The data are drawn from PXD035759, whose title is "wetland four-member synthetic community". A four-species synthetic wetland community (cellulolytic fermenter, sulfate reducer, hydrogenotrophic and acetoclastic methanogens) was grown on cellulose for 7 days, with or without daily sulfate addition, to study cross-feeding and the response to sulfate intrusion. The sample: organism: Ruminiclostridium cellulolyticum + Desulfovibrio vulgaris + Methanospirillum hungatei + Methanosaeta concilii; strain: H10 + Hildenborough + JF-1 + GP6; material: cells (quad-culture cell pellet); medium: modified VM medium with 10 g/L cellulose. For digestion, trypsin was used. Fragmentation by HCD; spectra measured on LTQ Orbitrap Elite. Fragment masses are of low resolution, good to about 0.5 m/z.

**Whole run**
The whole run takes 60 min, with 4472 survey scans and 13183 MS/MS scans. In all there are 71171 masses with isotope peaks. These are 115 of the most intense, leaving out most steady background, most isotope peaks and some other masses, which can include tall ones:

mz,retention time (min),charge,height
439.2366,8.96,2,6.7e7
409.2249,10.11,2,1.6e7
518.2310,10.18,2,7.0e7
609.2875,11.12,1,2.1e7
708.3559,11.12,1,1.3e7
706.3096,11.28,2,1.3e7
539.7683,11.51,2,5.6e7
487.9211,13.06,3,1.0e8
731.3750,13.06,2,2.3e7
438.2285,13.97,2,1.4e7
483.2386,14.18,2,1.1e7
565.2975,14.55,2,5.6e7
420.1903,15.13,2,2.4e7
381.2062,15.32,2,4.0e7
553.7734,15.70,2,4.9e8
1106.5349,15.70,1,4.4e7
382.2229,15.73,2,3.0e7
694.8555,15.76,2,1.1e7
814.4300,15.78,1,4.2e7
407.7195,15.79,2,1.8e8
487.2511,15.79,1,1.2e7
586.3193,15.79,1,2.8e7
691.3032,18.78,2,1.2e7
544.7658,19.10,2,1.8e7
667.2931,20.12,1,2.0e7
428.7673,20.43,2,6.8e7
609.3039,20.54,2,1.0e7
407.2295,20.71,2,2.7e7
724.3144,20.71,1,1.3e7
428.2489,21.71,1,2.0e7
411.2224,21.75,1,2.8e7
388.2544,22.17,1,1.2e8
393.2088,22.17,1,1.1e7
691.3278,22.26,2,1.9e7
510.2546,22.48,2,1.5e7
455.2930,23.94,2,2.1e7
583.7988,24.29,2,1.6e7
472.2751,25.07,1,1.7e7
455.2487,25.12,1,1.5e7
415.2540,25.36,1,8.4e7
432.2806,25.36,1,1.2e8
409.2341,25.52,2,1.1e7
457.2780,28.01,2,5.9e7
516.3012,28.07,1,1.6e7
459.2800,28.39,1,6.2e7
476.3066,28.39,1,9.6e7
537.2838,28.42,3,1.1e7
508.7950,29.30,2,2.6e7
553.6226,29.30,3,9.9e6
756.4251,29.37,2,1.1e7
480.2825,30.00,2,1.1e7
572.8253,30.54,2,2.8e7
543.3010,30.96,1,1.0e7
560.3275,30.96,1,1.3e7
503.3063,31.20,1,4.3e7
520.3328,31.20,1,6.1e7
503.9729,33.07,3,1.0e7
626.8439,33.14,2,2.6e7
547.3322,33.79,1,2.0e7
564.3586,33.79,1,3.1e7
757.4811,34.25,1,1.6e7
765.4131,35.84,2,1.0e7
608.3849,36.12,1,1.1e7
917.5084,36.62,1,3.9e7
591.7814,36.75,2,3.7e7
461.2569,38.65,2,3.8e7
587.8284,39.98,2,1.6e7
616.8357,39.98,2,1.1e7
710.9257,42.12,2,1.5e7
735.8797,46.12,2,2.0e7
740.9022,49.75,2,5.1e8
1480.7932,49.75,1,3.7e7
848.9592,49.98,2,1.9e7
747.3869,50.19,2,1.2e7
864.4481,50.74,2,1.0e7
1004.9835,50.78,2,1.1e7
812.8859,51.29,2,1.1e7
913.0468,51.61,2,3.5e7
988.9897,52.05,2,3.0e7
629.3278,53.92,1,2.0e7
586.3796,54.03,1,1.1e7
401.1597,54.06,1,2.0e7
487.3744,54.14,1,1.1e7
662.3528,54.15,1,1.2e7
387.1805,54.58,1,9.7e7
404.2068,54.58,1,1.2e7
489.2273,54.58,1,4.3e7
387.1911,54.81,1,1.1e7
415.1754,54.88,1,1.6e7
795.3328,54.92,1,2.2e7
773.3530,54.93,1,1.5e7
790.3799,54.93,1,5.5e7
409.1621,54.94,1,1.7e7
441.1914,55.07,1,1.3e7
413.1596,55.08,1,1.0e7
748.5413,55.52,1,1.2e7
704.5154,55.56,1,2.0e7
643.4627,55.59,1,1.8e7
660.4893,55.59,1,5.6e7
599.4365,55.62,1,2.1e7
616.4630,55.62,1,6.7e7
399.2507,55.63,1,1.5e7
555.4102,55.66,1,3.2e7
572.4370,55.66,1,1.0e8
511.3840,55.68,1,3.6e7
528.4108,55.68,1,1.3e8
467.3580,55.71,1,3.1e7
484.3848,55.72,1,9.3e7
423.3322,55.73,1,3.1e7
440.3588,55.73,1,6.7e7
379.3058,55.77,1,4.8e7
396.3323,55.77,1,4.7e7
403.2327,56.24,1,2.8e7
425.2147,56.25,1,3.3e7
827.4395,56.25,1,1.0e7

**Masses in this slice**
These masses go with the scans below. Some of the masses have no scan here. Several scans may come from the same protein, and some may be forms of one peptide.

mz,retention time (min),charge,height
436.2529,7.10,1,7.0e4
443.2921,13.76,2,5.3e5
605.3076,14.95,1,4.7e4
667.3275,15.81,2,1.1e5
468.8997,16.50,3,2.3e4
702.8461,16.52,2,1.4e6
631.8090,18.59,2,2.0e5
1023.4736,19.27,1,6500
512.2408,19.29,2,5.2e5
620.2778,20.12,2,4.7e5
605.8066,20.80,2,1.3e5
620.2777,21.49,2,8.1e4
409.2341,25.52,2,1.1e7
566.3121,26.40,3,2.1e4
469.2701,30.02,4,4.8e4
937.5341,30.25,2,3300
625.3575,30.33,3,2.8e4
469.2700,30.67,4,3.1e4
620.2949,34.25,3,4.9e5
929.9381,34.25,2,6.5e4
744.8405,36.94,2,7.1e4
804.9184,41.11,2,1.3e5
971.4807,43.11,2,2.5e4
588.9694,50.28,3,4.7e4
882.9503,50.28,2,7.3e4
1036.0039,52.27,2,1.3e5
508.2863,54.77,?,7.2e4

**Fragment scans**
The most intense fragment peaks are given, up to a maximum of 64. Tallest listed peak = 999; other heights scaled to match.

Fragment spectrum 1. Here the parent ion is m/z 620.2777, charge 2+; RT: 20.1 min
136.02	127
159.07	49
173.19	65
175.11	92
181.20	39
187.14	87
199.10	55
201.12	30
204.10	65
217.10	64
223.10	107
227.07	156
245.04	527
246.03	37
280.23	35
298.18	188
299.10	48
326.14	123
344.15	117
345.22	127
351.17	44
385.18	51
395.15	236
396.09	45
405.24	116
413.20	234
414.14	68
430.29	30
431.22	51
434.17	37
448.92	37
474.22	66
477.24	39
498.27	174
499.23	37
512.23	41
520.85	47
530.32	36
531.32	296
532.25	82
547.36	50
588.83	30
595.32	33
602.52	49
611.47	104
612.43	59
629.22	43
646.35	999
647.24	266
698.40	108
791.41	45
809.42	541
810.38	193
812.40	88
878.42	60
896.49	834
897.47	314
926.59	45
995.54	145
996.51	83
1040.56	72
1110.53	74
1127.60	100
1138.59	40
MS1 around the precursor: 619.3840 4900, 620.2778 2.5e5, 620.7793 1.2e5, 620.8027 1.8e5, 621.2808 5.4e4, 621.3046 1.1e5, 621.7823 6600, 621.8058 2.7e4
Fragment annotation:
175.11: y(1) +R
345.22: y(3) +GI
474.22: y(4) +E
531.32: y(5) +G
646.35: y(6) +D
809.42: y(7) +Y
405.24: y(7)^2+
896.49: y(8) +S
448.92: y(8)^2+
995.54: y(9) +V
498.27: y(9)^2+
1110.53: y(10) +D
245.04: b(2) +ED
344.15: b(3) +V
431.22: b(4) +S
629.22: y(6)-17
791.41: y(7)-18
878.42: y(8)-18
227.07: b(2)-18
326.14: b(3)-18
413.20: b(4)-18
217.10: a(2)
611.47: p-18^2+
136.02: Y immonium
532.25: y(5) iso1
647.24: y(6) iso1
810.38: y(7) iso1
897.47: y(8) iso1
996.51: y(9) iso1
Best hit: EDVSYDGEGIR (prob. 99%)

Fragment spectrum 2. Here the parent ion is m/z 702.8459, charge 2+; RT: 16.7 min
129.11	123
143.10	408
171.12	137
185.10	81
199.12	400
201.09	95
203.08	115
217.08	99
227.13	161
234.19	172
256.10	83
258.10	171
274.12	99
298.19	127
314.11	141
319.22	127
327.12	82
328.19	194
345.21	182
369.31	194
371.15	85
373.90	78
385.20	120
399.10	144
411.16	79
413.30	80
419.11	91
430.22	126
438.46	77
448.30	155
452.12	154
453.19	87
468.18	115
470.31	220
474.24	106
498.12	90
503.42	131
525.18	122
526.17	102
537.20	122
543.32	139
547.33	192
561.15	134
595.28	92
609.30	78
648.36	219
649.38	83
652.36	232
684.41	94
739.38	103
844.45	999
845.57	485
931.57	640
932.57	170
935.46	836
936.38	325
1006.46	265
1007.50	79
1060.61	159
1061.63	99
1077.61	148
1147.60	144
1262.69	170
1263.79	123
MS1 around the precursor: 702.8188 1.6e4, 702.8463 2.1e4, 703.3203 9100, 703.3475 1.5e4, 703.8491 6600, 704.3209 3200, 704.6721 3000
Fragment annotation:
319.22: y(3) +TAK
448.30: y(4) +E
547.33: y(5) +V
648.36: y(6) +T
844.45: y(8) +PV
931.57: y(9) +S
1060.61: y(10) +E
1147.60: y(11) +S
1262.69: y(12) +D
143.10: b(2) +AA
258.10: b(3) +D
345.21: b(4) +S
474.24: b(5) +E
561.15: b(6) +S
129.11: y(1)-18
430.22: y(4)-18
327.12: b(4)-18
543.32: b(6)-18
739.38: b(8)-18
649.38: y(6) iso1
845.57: y(8) iso1
932.57: y(9) iso1
1061.63: y(10) iso1
1263.79: y(12) iso1
Best hit: AADSESPVTVETAK (prob. 99%)

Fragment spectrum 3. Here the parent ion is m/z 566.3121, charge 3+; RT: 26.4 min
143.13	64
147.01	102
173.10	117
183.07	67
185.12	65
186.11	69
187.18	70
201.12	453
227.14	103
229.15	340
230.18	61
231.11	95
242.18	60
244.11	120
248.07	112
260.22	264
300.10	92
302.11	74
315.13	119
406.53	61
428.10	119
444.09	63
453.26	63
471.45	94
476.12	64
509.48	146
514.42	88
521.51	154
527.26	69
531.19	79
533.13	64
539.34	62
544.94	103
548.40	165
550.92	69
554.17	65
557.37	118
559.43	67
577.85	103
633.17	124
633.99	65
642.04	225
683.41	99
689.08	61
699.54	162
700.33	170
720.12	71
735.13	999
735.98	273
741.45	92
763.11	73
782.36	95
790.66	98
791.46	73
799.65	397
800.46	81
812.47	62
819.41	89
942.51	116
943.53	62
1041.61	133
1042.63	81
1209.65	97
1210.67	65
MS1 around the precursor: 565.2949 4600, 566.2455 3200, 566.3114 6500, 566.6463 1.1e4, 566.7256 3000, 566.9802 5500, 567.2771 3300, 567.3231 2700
Fragment annotation:
147.01: y(1) +K
260.22: y(2) +L
559.43: y(5) +PSD
942.51: y(8) +VQR
315.13: y(8)^3+
1041.61: y(9) +V
521.51: y(9)^2+
577.85: y(10)^2+ +I
642.04: y(11)^2+ +Q
699.54: y(12)^2+ +D
735.13: y(13)^2+ +A
799.65: y(14)^2+ +E
229.15: b(2) +VE
300.10: b(3) +A
242.18: y(2)-18
790.66: y(14)-18^2+
201.12: a(2)
943.53: y(8) iso1
1042.63: y(9) iso1
Best hit: VEADQIVVQRPSDLK (prob. 99%)

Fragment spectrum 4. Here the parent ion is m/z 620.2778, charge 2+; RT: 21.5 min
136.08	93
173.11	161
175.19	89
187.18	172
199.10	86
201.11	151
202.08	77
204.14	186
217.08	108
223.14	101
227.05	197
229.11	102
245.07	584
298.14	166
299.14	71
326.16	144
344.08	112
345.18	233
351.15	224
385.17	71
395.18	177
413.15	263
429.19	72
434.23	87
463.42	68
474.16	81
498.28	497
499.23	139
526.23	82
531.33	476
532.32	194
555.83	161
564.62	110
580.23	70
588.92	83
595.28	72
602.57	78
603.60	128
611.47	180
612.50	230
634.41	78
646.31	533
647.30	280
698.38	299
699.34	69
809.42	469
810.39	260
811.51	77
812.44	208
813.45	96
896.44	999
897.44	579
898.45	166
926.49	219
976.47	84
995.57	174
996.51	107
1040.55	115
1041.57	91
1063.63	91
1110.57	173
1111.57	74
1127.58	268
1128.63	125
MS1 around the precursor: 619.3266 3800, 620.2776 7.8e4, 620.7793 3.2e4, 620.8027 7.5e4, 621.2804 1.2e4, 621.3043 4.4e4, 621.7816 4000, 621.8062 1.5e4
Same precursor as scan 1. Shared peaks include scan 1's y(4), y(5), y(6), y(7), y(8), y(9), y(9)^2+ and y(10).
Fragment annotation:
175.19: y(1) +R
345.18: y(3) +GI
474.16: y(4) +E
531.33: y(5) +G
646.31: y(6) +D
809.42: y(7) +Y
896.44: y(8) +S
995.57: y(9) +V
498.28: y(9)^2+
1110.57: y(10) +D
555.83: y(10)^2+
245.07: b(2) +ED
344.08: b(3) +V
227.05: b(2)-18
326.16: b(3)-18
413.15: b(4)-18
217.08: a(2)
611.47: p-18^2+
136.08: Y immonium
532.32: y(5) iso1
647.30: y(6) iso1
810.39: y(7) iso1
897.44: y(8) iso1
996.51: y(9) iso1
1111.57: y(10) iso1
Best hit: EDVSYDGEGIR (prob. 99%)

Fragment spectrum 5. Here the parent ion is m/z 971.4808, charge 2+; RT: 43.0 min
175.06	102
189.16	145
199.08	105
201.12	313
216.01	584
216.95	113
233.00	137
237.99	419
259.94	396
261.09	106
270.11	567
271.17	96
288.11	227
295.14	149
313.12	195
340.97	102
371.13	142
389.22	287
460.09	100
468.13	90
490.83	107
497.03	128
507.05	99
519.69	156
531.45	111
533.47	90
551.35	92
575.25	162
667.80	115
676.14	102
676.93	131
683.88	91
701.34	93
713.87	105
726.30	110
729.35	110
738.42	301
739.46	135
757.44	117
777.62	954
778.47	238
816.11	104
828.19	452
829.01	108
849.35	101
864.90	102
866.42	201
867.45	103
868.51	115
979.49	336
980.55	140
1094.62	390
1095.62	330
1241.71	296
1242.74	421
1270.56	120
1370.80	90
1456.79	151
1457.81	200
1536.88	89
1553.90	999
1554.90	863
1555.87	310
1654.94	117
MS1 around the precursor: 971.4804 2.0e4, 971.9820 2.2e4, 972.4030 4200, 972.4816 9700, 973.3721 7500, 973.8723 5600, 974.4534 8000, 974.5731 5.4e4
Fragment annotation:
175.06: y(1) +R
738.42: y(6)
866.42: y(7) +Q
979.49: y(8) +L
1094.62: y(9) +D
1241.71: y(10) +F
1456.79: y(12) +SQ
1553.90: y(13) +P
777.62: y(13)^2+
1654.94: y(14) +T
828.19: y(14)^2+
189.16: b(2) +ST
288.11: b(3) +V
389.22: b(4) +T
701.34: b(7) +PSQ
849.35: y(7)-17
270.11: b(3)-18
371.13: b(4)-18
468.13: b(5)-18
259.94: a(3)
739.46: y(6) iso1
867.45: y(7) iso1
980.55: y(8) iso1
1095.62: y(9) iso1
1554.90: y(13) iso1
Best hit: STVTPSQFDLQSTEFVR (prob. 99%)

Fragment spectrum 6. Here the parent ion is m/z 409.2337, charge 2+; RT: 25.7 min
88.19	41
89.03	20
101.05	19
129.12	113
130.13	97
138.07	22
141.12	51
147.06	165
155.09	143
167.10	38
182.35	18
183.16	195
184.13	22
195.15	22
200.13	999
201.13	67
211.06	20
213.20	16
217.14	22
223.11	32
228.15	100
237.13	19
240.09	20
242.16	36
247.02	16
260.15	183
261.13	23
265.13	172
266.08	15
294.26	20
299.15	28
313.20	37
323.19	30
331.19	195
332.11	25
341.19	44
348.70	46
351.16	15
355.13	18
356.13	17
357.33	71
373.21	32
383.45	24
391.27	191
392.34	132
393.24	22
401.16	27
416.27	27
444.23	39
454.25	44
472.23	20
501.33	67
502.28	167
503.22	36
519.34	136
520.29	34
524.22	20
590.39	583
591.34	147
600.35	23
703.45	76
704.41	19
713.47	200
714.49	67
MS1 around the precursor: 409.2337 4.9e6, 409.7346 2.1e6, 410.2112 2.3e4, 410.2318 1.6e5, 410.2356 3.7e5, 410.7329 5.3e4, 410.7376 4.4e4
Fragment annotation:
147.06: y(1) +K
391.27: y(3) +ML
519.34: y(4) +Q
590.39: y(5) +A
703.45: y(6) +L
228.15: b(2) +NL
299.15: b(3) +A
129.12: y(1)-18
242.16: y(2)-18
373.21: y(3)-18
501.33: y(4)-18
502.28: y(4)-17
200.13: a(2)
260.15: y(2) or y(4)^2+
503.22: y(4)-17 iso1
520.29: y(4) iso1
591.34: y(5) iso1
704.41: y(6) iso1
Best hit: NLAQMLK (prob. 99%)

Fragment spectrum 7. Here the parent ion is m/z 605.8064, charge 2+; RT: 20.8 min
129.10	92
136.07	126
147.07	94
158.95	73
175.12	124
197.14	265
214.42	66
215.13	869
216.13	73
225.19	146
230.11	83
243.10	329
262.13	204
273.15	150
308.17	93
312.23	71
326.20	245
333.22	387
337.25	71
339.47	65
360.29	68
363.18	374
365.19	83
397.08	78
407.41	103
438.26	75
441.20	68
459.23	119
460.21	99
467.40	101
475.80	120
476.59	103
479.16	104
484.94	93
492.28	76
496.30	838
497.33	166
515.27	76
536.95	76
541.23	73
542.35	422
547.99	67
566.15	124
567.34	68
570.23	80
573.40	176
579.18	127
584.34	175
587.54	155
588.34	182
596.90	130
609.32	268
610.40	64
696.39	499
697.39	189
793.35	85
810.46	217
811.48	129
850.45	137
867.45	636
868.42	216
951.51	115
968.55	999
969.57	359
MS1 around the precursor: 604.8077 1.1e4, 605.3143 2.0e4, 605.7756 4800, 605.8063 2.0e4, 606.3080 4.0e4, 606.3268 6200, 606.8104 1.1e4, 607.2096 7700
Fragment annotation:
175.12: y(1) +R
262.13: y(2) +S
333.22: y(3) +A
496.30: y(4) +Y
609.32: y(5) +L
696.39: y(6) +S
810.46: y(7) +N
867.45: y(8) +G
968.55: y(9) +T
484.94: y(9)^2+
541.23: y(10)^2+ +L
243.10: b(2) +EL
515.27: b(5) +TGN
951.51: y(9)-17
225.19: b(2)-18
326.20: b(3)-18
584.34: b(6)-18
215.13: a(2)
850.45: y(8)-17 or a(8)
596.90: p-18^2+
136.07: Y immonium
497.33: y(4) iso1
610.40: y(5) iso1
811.48: y(7) iso1
868.42: y(8) iso1
969.57: y(9) iso1
Best hit: ELTGNSLYASR (prob. 99%)

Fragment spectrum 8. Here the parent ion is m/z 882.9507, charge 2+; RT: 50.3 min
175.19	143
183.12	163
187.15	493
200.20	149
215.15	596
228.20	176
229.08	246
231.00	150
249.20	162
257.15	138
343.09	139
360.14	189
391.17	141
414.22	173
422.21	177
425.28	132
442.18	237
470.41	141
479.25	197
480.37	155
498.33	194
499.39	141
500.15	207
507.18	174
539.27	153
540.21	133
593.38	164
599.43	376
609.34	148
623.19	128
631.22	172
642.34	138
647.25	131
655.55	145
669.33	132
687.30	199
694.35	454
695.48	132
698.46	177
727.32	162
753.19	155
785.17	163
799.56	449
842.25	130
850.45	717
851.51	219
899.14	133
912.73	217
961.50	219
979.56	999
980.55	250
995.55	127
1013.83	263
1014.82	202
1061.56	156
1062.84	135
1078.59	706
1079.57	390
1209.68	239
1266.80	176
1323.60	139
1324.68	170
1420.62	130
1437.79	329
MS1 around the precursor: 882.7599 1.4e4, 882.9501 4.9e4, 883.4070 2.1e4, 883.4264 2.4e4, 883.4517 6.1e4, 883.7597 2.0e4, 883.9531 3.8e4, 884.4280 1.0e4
Fragment annotation:
422.21: y(3) +FQK
479.25: y(4) +G
593.38: y(5) +N
694.35: y(6) +T
850.45: y(8) +GV
979.56: y(9) +E
1078.59: y(10) +V
1209.68: y(11) +M
1323.60: y(12) +N
1437.79: y(13) +N
215.15: b(2) +TL
442.18: b(4) +IN
687.30: b(6) +NM
257.15: y(2)-18
961.50: y(9)-18
1061.56: y(10)-17
1420.62: y(13)-17
425.28: b(4)-17
539.27: b(5)-17
669.33: b(6)-18
187.15: a(2)
414.22: a(4)
695.48: y(6) iso1
851.51: y(8) iso1
980.55: y(9) iso1
1079.57: y(10) iso1
Best hit: TLINNMVEGVTNGFQK (prob. 99%)

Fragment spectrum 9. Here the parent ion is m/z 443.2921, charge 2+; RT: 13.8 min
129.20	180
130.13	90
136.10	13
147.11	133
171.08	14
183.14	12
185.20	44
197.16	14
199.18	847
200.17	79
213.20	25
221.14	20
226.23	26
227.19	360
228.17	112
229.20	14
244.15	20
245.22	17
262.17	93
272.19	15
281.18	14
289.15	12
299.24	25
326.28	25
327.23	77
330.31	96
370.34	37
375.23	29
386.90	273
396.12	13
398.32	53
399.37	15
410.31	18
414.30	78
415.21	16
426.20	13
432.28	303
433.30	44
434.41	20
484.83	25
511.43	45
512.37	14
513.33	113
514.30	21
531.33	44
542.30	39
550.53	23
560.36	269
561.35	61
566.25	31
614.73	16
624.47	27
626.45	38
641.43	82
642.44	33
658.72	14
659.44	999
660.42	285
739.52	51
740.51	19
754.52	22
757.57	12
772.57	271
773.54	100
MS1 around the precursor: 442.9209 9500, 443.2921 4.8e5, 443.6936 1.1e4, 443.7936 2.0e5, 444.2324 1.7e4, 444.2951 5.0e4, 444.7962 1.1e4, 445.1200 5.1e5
Fragment annotation:
147.11: y(1) +K
262.17: y(2) +D
375.23: y(3) +I
432.28: y(4) +G
560.36: y(5) +K
659.44: y(6) +V
330.31: y(6)^2+
772.57: y(7) +I
386.90: y(7)^2+
227.19: b(2) +II
326.28: b(3) +V
511.43: b(5) +KG
624.47: b(6) +I
739.52: b(7) +D
129.20: y(1)-18
244.15: y(2)-18
414.30: y(4)-18
542.30: y(5)-18
641.43: y(6)-18
754.52: y(7)-18
199.18: a(2)
433.30: y(4) iso1
512.37: b(5) iso1
561.35: y(5) iso1
660.42: y(6) iso1
740.51: b(7) iso1
773.54: y(7) iso1
Best hit: IIVKGIDK (prob. 99%)

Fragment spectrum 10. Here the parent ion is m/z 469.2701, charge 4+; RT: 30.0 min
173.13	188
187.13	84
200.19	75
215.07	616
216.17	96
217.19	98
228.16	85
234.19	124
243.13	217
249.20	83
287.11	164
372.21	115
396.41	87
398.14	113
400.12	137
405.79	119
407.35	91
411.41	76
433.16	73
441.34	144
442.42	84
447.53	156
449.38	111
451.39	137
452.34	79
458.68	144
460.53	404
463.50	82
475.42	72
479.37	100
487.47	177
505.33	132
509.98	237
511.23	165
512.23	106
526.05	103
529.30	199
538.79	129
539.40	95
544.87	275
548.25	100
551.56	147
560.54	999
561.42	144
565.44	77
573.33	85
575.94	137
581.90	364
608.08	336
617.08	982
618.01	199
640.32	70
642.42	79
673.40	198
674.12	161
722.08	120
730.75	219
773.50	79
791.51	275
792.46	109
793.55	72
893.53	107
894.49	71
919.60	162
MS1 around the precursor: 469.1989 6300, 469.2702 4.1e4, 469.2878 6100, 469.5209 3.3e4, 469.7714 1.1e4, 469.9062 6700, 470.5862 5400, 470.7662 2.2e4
Fragment annotation:
234.19: y(2) +SK
505.33: y(5) +GTL
791.51: y(8) +GTK
396.41: y(8)^2+
919.60: y(9) +K
460.53: y(9)^2+
509.98: y(10)^2+ +V
560.54: y(11)^2+ +T
617.08: y(12)^2+ +L
673.40: y(13)^2+ +L
730.75: y(14)^2+ +N
243.13: b(2) +LE
529.30: b(5) +GDN
642.42: b(6) +L
217.19: y(2)-17
773.50: y(8)-18
608.08: y(12)-18^2+
511.23: b(5)-18
215.07: a(2)
792.46: y(8) iso1
Best hit: LEGDNLLTVKGTKGTLSK (prob. 99%)

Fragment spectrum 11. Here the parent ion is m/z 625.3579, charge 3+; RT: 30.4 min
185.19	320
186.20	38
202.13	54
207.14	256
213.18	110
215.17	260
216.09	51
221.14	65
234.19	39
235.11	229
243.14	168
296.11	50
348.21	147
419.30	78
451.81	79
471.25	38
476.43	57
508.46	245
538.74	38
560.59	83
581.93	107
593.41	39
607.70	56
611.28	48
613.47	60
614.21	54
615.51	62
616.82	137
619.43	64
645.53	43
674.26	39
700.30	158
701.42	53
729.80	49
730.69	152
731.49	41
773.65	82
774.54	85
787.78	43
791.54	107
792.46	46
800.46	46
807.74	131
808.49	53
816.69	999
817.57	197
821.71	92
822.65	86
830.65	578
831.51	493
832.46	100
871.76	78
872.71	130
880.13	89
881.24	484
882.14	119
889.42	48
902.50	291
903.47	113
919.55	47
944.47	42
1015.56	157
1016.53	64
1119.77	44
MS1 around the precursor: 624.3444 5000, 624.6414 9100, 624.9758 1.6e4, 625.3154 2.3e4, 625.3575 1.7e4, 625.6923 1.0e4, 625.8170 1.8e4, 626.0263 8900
The same neutral mass as scan 10, in a different charge state and at about the same time. Recurring here: that scan's b(2), y(2), y(8), y(9), y(11)^2+, y(12)^2+ and y(14)^2+.
Fragment annotation:
234.19: y(2) +SK
791.54: y(8)
919.55: y(9) +K
1119.77: y(11) +TV
560.59: y(11)^2+
616.82: y(12)^2+ +L
730.69: y(14)^2+ +NL
816.69: y(16)^2+ +GD
881.24: y(17)^2+ +E
243.14: b(2) +LE
774.54: y(8)-17
902.50: y(9)-17
215.17: a(2)
792.46: y(8) iso1
903.47: y(9)-17 iso1
Best hit: LEGDNLLTVKGTKGTLSK (prob. 99%)

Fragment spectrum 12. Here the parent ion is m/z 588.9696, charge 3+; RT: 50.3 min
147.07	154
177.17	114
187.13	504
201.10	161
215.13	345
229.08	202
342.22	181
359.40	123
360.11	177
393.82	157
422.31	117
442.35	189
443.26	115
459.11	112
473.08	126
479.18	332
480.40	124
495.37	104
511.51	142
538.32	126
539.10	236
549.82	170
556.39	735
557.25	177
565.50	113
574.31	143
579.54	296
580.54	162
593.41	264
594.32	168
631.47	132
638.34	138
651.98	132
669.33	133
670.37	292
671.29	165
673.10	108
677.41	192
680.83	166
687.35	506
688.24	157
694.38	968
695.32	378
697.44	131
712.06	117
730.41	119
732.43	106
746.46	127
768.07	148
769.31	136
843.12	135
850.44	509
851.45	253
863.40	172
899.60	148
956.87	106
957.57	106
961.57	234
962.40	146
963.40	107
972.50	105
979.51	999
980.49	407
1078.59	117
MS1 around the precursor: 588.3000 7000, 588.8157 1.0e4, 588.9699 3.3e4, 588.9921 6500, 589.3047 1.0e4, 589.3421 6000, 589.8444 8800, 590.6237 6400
Same neutral mass as scan 8, at another charge and at about the same time. Recurring here: that scan's b(6), y(3), y(4), y(5), y(6), y(8), y(9) and y(10).
Fragment annotation:
147.07: y(1) +K
422.31: y(3) +FQ
479.18: y(4) +G
593.41: y(5) +N
694.38: y(6) +T
850.44: y(8) +GV
979.51: y(9) +E
1078.59: y(10) +V
215.13: b(2) +TL
442.35: b(4) +IN
556.39: b(5) +N
687.35: b(6) +M
972.50: b(9) +VEG
538.32: b(5)-18
669.33: b(6)-18
670.37: b(6)-17
187.13: a(2)
557.25: b(5) iso1
671.29: b(6)-17 iso1
688.24: b(6) iso1
695.32: y(6) iso1
851.45: y(8) iso1
980.49: y(9) iso1
Best hit: TLINNMVEGVTNGFQK (prob. 99%)

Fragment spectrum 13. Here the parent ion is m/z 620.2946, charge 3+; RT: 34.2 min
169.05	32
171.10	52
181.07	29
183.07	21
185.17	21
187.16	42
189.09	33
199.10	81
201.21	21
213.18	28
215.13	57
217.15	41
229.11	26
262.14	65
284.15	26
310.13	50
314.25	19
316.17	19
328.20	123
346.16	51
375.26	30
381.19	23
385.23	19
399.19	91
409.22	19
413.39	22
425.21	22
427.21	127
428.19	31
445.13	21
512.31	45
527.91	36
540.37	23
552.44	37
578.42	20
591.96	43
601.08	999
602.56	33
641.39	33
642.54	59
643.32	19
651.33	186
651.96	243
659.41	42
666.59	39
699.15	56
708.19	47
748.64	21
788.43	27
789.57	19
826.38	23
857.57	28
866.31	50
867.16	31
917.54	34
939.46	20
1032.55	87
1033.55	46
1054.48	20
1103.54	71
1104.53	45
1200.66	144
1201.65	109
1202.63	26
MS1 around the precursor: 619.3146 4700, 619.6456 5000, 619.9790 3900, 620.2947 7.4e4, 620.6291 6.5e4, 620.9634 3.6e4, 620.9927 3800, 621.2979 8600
Fragment annotation:
262.14: y(2) +DK
375.26: y(3) +I
512.31: y(4) +H
788.43: y(6) +EF
917.54: y(7) +E
1032.55: y(8) +D
1103.54: y(9) +A
552.44: y(9)^2+
651.33: y(11)^2+ +TP
217.15: b(2) +ES
346.16: b(3) +E
445.13: b(4) +V
199.10: b(2)-18
328.20: b(3)-18
427.21: b(4)-18
540.37: b(5)-18
189.09: a(2)
601.08: y(10)^2+ or b(11)^2+
1200.66: y(10) or b(11)
428.19: b(4)-18 iso1
1033.55: y(8) iso1
1104.53: y(9) iso1
Best hit: ESEVLTPADEEFHIDK (prob. 99%)

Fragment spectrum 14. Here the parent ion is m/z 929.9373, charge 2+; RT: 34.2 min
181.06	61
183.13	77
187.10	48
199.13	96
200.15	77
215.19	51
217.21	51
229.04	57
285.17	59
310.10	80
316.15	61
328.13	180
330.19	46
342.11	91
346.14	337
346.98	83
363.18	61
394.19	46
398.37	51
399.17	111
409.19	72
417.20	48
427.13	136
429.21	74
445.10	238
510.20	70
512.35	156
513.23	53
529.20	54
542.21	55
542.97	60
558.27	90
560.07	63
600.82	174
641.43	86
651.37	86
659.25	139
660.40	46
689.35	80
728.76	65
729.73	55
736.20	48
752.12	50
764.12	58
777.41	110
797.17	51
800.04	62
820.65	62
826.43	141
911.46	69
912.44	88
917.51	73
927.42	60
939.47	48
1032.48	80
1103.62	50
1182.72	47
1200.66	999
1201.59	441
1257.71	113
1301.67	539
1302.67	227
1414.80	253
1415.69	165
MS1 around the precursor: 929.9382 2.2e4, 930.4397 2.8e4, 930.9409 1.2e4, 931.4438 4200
Same neutral mass as scan 13, in a different charge state and at about the same time. Recurring here: scan 13's b(2), b(3), b(4), y(4), y(7), y(8), y(9) and y(11)^2+.
Fragment annotation:
512.35: y(4)
917.51: y(7) +EEF
1032.48: y(8) +D
1103.62: y(9) +A
1200.66: y(10) +P
600.82: y(10)^2+
1301.67: y(11) +T
651.37: y(11)^2+
1414.80: y(12) +L
217.21: b(2) +ES
346.14: b(3) +E
445.10: b(4) +V
558.27: b(5) +L
199.13: b(2)-18
328.13: b(3)-18
427.13: b(4)-18
417.20: a(4)
641.43: b(6)-18 or y(5)-18
659.25: y(5) or b(6)
513.23: y(4) iso1
1201.59: y(10) iso1
1302.67: y(11) iso1
1415.69: y(12) iso1
Best hit: ESEVLTPADEEFHIDK (prob. 99%)

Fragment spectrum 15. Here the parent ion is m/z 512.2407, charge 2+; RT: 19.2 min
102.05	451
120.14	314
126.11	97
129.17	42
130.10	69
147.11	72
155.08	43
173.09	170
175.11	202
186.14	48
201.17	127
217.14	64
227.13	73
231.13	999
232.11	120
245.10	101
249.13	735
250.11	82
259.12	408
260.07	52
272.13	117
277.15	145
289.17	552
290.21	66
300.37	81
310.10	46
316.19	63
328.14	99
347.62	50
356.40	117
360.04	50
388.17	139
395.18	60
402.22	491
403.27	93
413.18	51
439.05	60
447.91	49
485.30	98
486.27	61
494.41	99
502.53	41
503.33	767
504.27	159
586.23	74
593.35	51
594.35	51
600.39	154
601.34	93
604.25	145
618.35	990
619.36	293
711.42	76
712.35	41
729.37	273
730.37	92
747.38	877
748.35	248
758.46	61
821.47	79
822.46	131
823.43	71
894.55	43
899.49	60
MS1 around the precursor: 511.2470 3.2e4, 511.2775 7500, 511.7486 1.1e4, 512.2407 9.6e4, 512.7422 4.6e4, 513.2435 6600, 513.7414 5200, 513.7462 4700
Fragment annotation:
175.11: y(1) +R
289.17: y(2) +N
402.22: y(3) +L
618.35: y(5) +DT
747.38: y(6) +E
894.55: y(7) +F
447.91: y(7)^2+
277.15: b(2) +EF
272.13: y(2)-17
485.30: y(4)-18
600.39: y(5)-18
729.37: y(6)-18
259.12: b(2)-18
388.17: b(3)-18
604.25: b(5)-18
102.05: a(1)
249.13: a(2)
594.35: a(5)
821.47: a(7)
120.14: F immonium
403.27: y(3) iso1
619.36: y(5) iso1
748.35: y(6) iso1
Best hit: EFEDTLNR (prob. 99%)

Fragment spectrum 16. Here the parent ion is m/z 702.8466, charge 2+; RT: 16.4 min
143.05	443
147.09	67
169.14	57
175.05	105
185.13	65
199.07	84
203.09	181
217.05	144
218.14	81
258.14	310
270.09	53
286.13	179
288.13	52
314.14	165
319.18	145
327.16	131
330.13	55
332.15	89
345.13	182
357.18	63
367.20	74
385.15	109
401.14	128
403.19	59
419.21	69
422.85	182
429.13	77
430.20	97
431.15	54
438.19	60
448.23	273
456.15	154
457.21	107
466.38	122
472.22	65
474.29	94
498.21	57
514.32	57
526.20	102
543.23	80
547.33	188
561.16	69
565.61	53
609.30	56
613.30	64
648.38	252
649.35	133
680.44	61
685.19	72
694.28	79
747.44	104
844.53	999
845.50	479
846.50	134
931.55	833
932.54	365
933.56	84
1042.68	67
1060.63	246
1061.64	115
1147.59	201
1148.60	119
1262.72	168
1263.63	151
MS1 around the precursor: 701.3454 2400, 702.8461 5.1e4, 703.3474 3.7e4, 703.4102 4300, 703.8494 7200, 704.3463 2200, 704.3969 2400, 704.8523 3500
The same precursor as scan 2 and at about the same time. Recurring here: that scan's y(4), y(5), y(6), y(8), y(9), y(10), y(11) and y(12).
Fragment annotation:
147.09: y(1) +K
218.14: y(2) +A
319.18: y(3) +T
448.23: y(4) +E
547.33: y(5) +V
648.38: y(6) +T
747.44: y(7) +V
844.53: y(8) +P
422.85: y(8)^2+
931.55: y(9) +S
466.38: y(9)^2+
1060.63: y(10) +E
1147.59: y(11) +S
1262.72: y(12) +D
143.05: b(2) +AA
258.14: b(3) +D
345.13: b(4) +S
474.29: b(5) +E
561.16: b(6) +S
430.20: y(4)-18
1042.68: y(10)-18
327.16: b(4)-18
456.15: b(5)-18
543.23: b(6)-18
649.35: y(6) iso1
845.50: y(8) iso1
932.54: y(9) iso1
1061.64: y(10) iso1
1148.60: y(11) iso1
1263.63: y(12) iso1
Best hit: AADSESPVTVETAK (prob. 99%)

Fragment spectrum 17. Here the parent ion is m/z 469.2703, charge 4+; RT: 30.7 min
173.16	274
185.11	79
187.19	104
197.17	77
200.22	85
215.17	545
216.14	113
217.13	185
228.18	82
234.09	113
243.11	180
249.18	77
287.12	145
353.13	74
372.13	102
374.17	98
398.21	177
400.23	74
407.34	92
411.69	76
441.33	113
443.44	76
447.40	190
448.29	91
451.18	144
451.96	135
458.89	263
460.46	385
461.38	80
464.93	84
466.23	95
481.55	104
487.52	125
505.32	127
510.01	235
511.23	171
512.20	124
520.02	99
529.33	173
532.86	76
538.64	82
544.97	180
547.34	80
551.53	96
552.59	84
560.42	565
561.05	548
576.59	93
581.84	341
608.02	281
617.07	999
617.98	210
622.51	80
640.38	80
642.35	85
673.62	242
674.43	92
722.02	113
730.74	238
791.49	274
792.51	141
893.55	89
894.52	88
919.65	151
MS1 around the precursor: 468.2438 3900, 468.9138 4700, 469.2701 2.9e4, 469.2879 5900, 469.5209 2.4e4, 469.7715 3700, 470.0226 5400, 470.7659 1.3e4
The same neutral mass as scan 11, at another charge and at about the same time. Shared peaks include scan 11's b(2), y(2), y(8), y(9), y(11)^2+, y(12)^2+ and y(14)^2+.
Fragment annotation:
234.09: y(2) +SK
505.32: y(5) +GTL
791.49: y(8) +GTK
919.65: y(9) +K
460.46: y(9)^2+
560.42: y(11)^2+ +TV
374.17: y(11)^3+
617.07: y(12)^2+ +L
411.69: y(12)^3+
673.62: y(13)^2+ +L
730.74: y(14)^2+ +N
544.97: y(16)^3+ +GD
243.11: b(2) +LE
529.33: b(5) +GDN
642.35: b(6) +L
217.13: y(2)-17
215.17: a(2)
464.93: p-18^4+
792.51: y(8) iso1
Best hit: LEGDNLLTVKGTKGTLSK (prob. 99%)

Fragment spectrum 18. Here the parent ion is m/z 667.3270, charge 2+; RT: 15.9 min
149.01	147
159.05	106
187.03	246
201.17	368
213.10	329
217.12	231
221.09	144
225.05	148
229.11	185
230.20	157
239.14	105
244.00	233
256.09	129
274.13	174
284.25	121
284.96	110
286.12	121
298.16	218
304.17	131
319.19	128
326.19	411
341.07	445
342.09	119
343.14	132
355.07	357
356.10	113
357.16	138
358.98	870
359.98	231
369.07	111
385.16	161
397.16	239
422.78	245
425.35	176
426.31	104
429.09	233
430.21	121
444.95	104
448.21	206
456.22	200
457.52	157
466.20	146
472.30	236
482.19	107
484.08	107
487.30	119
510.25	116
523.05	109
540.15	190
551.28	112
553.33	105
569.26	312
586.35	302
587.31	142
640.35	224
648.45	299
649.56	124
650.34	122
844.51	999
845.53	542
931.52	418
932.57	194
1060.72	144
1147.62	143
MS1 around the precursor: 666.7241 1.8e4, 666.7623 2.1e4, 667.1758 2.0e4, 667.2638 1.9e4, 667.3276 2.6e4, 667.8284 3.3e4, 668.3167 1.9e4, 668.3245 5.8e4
Against scan 2, this peptide measures about 71.04 Da lighter. Shared peaks include scan 2's y(3), y(4), y(6), y(8), y(9) and y(11). Shifted by that mass: scan 2's b(3) to 187.03 (b(2) here), b(4) to 274.13 (b(3) here).
Fragment annotation:
319.19: y(3) +TAK
448.21: y(4) +E
648.45: y(6) +TV
844.51: y(8) +PV
422.78: y(8)^2+
931.52: y(9) +S
1147.62: y(11) +SE
187.03: b(2) +AD
274.13: b(3) +S
201.17: y(2)-17
256.09: b(3)-18
385.16: b(4)-18
569.26: b(6)-18
159.05: a(2)
649.56: y(6) iso1
845.53: y(8) iso1
932.57: y(9) iso1
Best hit: ADSESPVTVETAK (prob. 99%)

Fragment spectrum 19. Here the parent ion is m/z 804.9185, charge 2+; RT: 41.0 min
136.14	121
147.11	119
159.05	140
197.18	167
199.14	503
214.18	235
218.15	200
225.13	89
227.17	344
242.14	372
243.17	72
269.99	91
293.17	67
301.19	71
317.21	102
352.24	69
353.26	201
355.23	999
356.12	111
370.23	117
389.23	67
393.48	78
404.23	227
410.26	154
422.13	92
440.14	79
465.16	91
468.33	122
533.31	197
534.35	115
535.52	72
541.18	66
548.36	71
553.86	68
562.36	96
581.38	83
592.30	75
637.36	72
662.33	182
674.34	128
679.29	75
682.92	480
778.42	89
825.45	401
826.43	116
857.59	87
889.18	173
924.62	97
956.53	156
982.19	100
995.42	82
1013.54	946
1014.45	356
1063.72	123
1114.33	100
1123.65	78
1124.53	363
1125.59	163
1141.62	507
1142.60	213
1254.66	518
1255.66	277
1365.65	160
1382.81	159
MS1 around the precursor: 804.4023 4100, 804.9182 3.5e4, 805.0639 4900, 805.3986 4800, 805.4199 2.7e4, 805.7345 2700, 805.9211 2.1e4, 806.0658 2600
Fragment annotation:
147.11: y(1) +K
218.15: y(2) +A
317.21: y(3) +V
404.23: y(4) +S
533.31: y(5) +E
662.33: y(6) +E
825.45: y(7) +Y
956.53: y(8) +M
1013.54: y(9) +G
1141.62: y(10) +Q
1254.66: y(11) +L
1382.81: y(12) +Q
227.17: b(2) +LL
355.23: b(3) +Q
468.33: b(4) +L
995.42: y(9)-18
1123.65: y(10)-18
1124.53: y(10)-17
562.36: y(10)-18^2+
1365.65: y(12)-17
682.92: y(12)-18^2+
199.14: a(2)
136.14: Y immonium
356.12: b(3) iso1
826.43: y(7) iso1
1014.45: y(9) iso1
1125.59: y(10)-17 iso1
1142.60: y(10) iso1
1255.66: y(11) iso1
Best hit: LLQLQGMYEESVAK (prob. 99%)

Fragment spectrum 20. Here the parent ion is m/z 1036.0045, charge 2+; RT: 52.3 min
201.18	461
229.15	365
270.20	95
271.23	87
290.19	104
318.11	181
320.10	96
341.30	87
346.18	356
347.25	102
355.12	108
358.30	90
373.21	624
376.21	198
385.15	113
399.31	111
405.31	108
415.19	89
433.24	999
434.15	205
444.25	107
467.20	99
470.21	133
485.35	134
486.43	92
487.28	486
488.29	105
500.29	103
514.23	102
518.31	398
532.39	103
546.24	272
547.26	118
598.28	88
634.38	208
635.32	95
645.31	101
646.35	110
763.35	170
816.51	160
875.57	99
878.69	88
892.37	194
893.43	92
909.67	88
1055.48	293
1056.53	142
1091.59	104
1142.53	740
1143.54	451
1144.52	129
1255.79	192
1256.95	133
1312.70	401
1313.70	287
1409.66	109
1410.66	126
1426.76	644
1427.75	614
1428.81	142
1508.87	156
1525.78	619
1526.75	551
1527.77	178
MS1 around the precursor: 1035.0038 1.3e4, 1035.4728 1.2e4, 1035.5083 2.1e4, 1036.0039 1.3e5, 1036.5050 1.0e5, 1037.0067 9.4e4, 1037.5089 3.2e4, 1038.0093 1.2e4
Fragment annotation:
373.21: y(3) +PEK
487.28: y(4) +N
634.38: y(5) +F
763.35: y(6) +E
892.37: y(7) +E
1055.48: y(8) +Y
1142.53: y(9) +S
1312.70: y(11) +GI
1426.76: y(12) +N
1525.78: y(13) +V
229.15: b(2) +DL
376.21: b(3) +F
433.24: b(4) +G
546.24: b(5) +I
645.31: b(6) +V
816.51: b(8) +NG
470.21: y(4)-17
1409.66: y(12)-17
358.30: b(3)-18
415.19: b(4)-18
201.18: a(2)
405.31: a(4)
518.31: a(5)
434.15: b(4) iso1
488.29: y(4) iso1
547.26: b(5) iso1
635.32: y(5) iso1
893.43: y(7) iso1
1056.53: y(8) iso1
1143.54: y(9) iso1
1313.70: y(11) iso1
1427.75: y(12) iso1
1526.75: y(13) iso1
Best hit: DLFGIVNGISYEEFNPEK (prob. 99%)

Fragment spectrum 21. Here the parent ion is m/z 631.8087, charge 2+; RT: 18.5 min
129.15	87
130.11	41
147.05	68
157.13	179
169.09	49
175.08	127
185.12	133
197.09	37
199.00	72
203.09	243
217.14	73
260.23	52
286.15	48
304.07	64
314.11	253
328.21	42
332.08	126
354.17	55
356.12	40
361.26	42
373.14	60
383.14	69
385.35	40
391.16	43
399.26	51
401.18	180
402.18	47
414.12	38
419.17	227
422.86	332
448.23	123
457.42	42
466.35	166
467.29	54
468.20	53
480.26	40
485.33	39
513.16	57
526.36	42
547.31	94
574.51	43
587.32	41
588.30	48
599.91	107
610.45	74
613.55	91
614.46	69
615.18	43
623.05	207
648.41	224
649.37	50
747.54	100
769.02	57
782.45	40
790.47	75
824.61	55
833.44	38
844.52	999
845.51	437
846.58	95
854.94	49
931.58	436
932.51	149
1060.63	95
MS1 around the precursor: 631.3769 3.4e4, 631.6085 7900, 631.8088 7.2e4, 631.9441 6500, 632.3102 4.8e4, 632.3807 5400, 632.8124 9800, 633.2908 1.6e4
Against scan 18, the neutral mass is about 71.04 Da lighter. The peaks in common include scan 18's y(4), y(6), y(8), y(8)^2+ and y(9). Moved by the same mass: scan 18's b(3) to 203.09 (b(2) here).
Fragment annotation:
147.05: y(1) +K
448.23: y(4) +ETA
547.31: y(5) +V
648.41: y(6) +T
747.54: y(7) +V
844.52: y(8) +P
422.86: y(8)^2+
931.58: y(9) +S
466.35: y(9)^2+
1060.63: y(10) +E
574.51: y(11)^2+ +S
203.09: b(2) +DS
332.08: b(3) +E
419.17: b(4) +S
615.18: b(6) +PV
129.15: y(1)-18
185.12: b(2)-18
314.11: b(3)-18
401.18: b(4)-18
175.08: a(2)
304.07: a(3)
391.16: a(4)
587.32: a(6)
623.05: p-18^2+
649.37: y(6) iso1
845.51: y(8) iso1
932.51: y(9) iso1
Best hit: DSESPVTVETAK (prob. 99%)

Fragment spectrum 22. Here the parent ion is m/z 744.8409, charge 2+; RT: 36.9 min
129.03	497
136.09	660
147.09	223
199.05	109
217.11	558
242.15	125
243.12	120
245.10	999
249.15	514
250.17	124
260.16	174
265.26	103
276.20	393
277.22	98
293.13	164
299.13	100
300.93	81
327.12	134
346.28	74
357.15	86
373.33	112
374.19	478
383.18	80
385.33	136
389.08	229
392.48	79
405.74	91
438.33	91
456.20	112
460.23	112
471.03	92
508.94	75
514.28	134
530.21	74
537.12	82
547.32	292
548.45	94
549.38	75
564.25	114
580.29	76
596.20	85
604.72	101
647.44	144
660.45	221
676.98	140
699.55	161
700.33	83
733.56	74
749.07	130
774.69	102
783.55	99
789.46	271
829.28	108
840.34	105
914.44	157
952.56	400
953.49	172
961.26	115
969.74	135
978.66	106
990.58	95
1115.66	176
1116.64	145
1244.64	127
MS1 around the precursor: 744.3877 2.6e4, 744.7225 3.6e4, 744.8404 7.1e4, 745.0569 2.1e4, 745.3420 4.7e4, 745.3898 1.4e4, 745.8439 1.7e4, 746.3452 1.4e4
Fragment annotation:
276.20: y(2) +KE
460.23: y(4) +AI
547.32: y(5) +S
660.45: y(6) +I
789.46: y(7) +E
952.56: y(8) +Y
1115.66: y(9) +Y
1244.64: y(10) +E
245.10: b(2) +DQ(+0.98)
374.19: b(3) +E
537.12: b(4) +Y
700.33: b(5) +Y
829.28: b(6) +E
530.21: y(5)-17
357.15: b(3)-17
217.11: a(2)
346.28: a(3)
914.44: a(7)
136.09: Y immonium
548.45: y(5) iso1
953.49: y(8) iso1
1116.64: y(9) iso1
Best hit: DQ(+0.98)EYYEISAIKE (prob. 98%)

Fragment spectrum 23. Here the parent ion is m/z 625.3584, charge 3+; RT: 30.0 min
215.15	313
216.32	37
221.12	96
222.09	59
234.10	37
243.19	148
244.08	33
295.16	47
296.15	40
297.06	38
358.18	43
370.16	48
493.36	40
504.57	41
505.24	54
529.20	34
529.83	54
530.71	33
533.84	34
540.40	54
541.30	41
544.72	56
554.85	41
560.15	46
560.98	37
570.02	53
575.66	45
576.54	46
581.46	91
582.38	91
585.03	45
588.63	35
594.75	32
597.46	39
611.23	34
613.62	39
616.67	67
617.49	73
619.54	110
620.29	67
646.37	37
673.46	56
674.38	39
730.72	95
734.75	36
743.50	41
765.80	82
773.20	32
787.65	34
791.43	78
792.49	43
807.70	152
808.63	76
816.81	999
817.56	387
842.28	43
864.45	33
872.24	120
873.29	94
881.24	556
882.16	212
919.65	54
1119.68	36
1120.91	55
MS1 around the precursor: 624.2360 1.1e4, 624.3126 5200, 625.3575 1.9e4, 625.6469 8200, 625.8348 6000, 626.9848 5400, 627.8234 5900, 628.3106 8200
Same neutral mass as scan 17, at another charge. Recurring here: scan 17's b(2), b(5), y(2), y(5), y(8), y(9), y(13)^2+ and y(14)^2+.
Fragment annotation:
234.10: y(2) +SK
505.24: y(5) +GTL
791.43: y(8) +GTK
919.65: y(9) +K
1119.68: y(11) +TV
673.46: y(13)^2+ +LL
730.72: y(14)^2+ +N
816.81: y(16)^2+ +GD
881.24: y(17)^2+ +E
243.19: b(2) +LE
529.20: b(5) +GDN
864.45: b(17)^2+
807.70: y(16)-18^2+
872.24: y(17)-18^2+
215.15: a(2)
619.54: p-18^3+
792.49: y(8) iso1
Best hit: LEGDNLLTVKGTKGTLSK (prob. 99%)

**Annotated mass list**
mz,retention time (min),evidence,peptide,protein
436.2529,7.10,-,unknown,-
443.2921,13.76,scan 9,IIVKGIDK,rplF
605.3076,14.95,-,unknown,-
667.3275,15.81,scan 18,ADSESPVTVETAK,Copper amine oxidase domain protein (B8I3E7)
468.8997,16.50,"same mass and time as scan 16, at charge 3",AADSESPVTVETAK,Copper amine oxidase domain protein (B8I3E7)
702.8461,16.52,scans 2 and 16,AADSESPVTVETAK,Copper amine oxidase domain protein (B8I3E7)
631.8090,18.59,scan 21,DSESPVTVETAK,Copper amine oxidase domain protein (B8I3E7)
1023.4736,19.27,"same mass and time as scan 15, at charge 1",EFEDTLNR,glgA
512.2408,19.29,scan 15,EFEDTLNR,glgA
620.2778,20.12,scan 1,EDVSYDGEGIR,Copper amine oxidase domain protein (B8I3E7)
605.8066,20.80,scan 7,ELTGNSLYASR,pdxS
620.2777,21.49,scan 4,EDVSYDGEGIR,Copper amine oxidase domain protein (B8I3E7)
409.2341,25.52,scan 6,NLAQMLK,pdxS
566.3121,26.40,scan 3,VEADQIVVQRPSDLK,rplF
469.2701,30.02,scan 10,LEGDNLLTVKGTKGTLSK,rplF
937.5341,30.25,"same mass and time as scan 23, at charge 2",LEGDNLLTVKGTKGTLSK,rplF
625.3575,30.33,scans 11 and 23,LEGDNLLTVKGTKGTLSK,rplF
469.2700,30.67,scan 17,LEGDNLLTVKGTKGTLSK,rplF
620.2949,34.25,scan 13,ESEVLTPADEEFHIDK,pdxS
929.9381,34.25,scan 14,ESEVLTPADEEFHIDK,pdxS
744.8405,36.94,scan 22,DQ(+0.98)EYYEISAIKE,Copper amine oxidase domain protein (B8I3E7)
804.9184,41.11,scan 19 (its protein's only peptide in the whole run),LLQLQGMYEESVAK,TPR repeat-containing protein (F4BUJ2) (rests on one peptide)
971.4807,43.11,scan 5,STVTPSQFDLQSTEFVR,Copper amine oxidase domain protein (B8I3E7)
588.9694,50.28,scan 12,TLINNMVEGVTNGFQK,rplF
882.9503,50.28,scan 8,TLINNMVEGVTNGFQK,rplF
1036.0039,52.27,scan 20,DLFGIVNGISYEEFNPEK,glgA
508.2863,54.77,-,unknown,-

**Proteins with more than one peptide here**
- Scans 1, 2, 4, 5, 16, 18, 21 and 22: 6 peptides of Copper amine oxidase domain protein (Ccel_1942, B8I3E7). These scans cover residues 28-41, 345-355, 360-376 and 469-480 of its 480 residues.
- Scans 3, 8, 9, 10, 11, 12, 17 and 23: 4 peptides of Large ribosomal subunit protein uL6 (rplF, B8I7Z4). These scans cover residues 19-36, 46-60, 71-86 and 132-139 of its 183 residues.
- Scans 6, 7, 13 and 14: 3 peptides of Pyridoxal 5'-phosphate synthase subunit PdxS (pdxS, B8I363). These scans cover residues 10-16, 101-116 and 280-290 of its 292 residues.
- Scans 15 and 20: 2 peptides of Glycogen synthase (glgA, B8I393). These scans cover residues 248-265 and 435-442 of its 490 residues.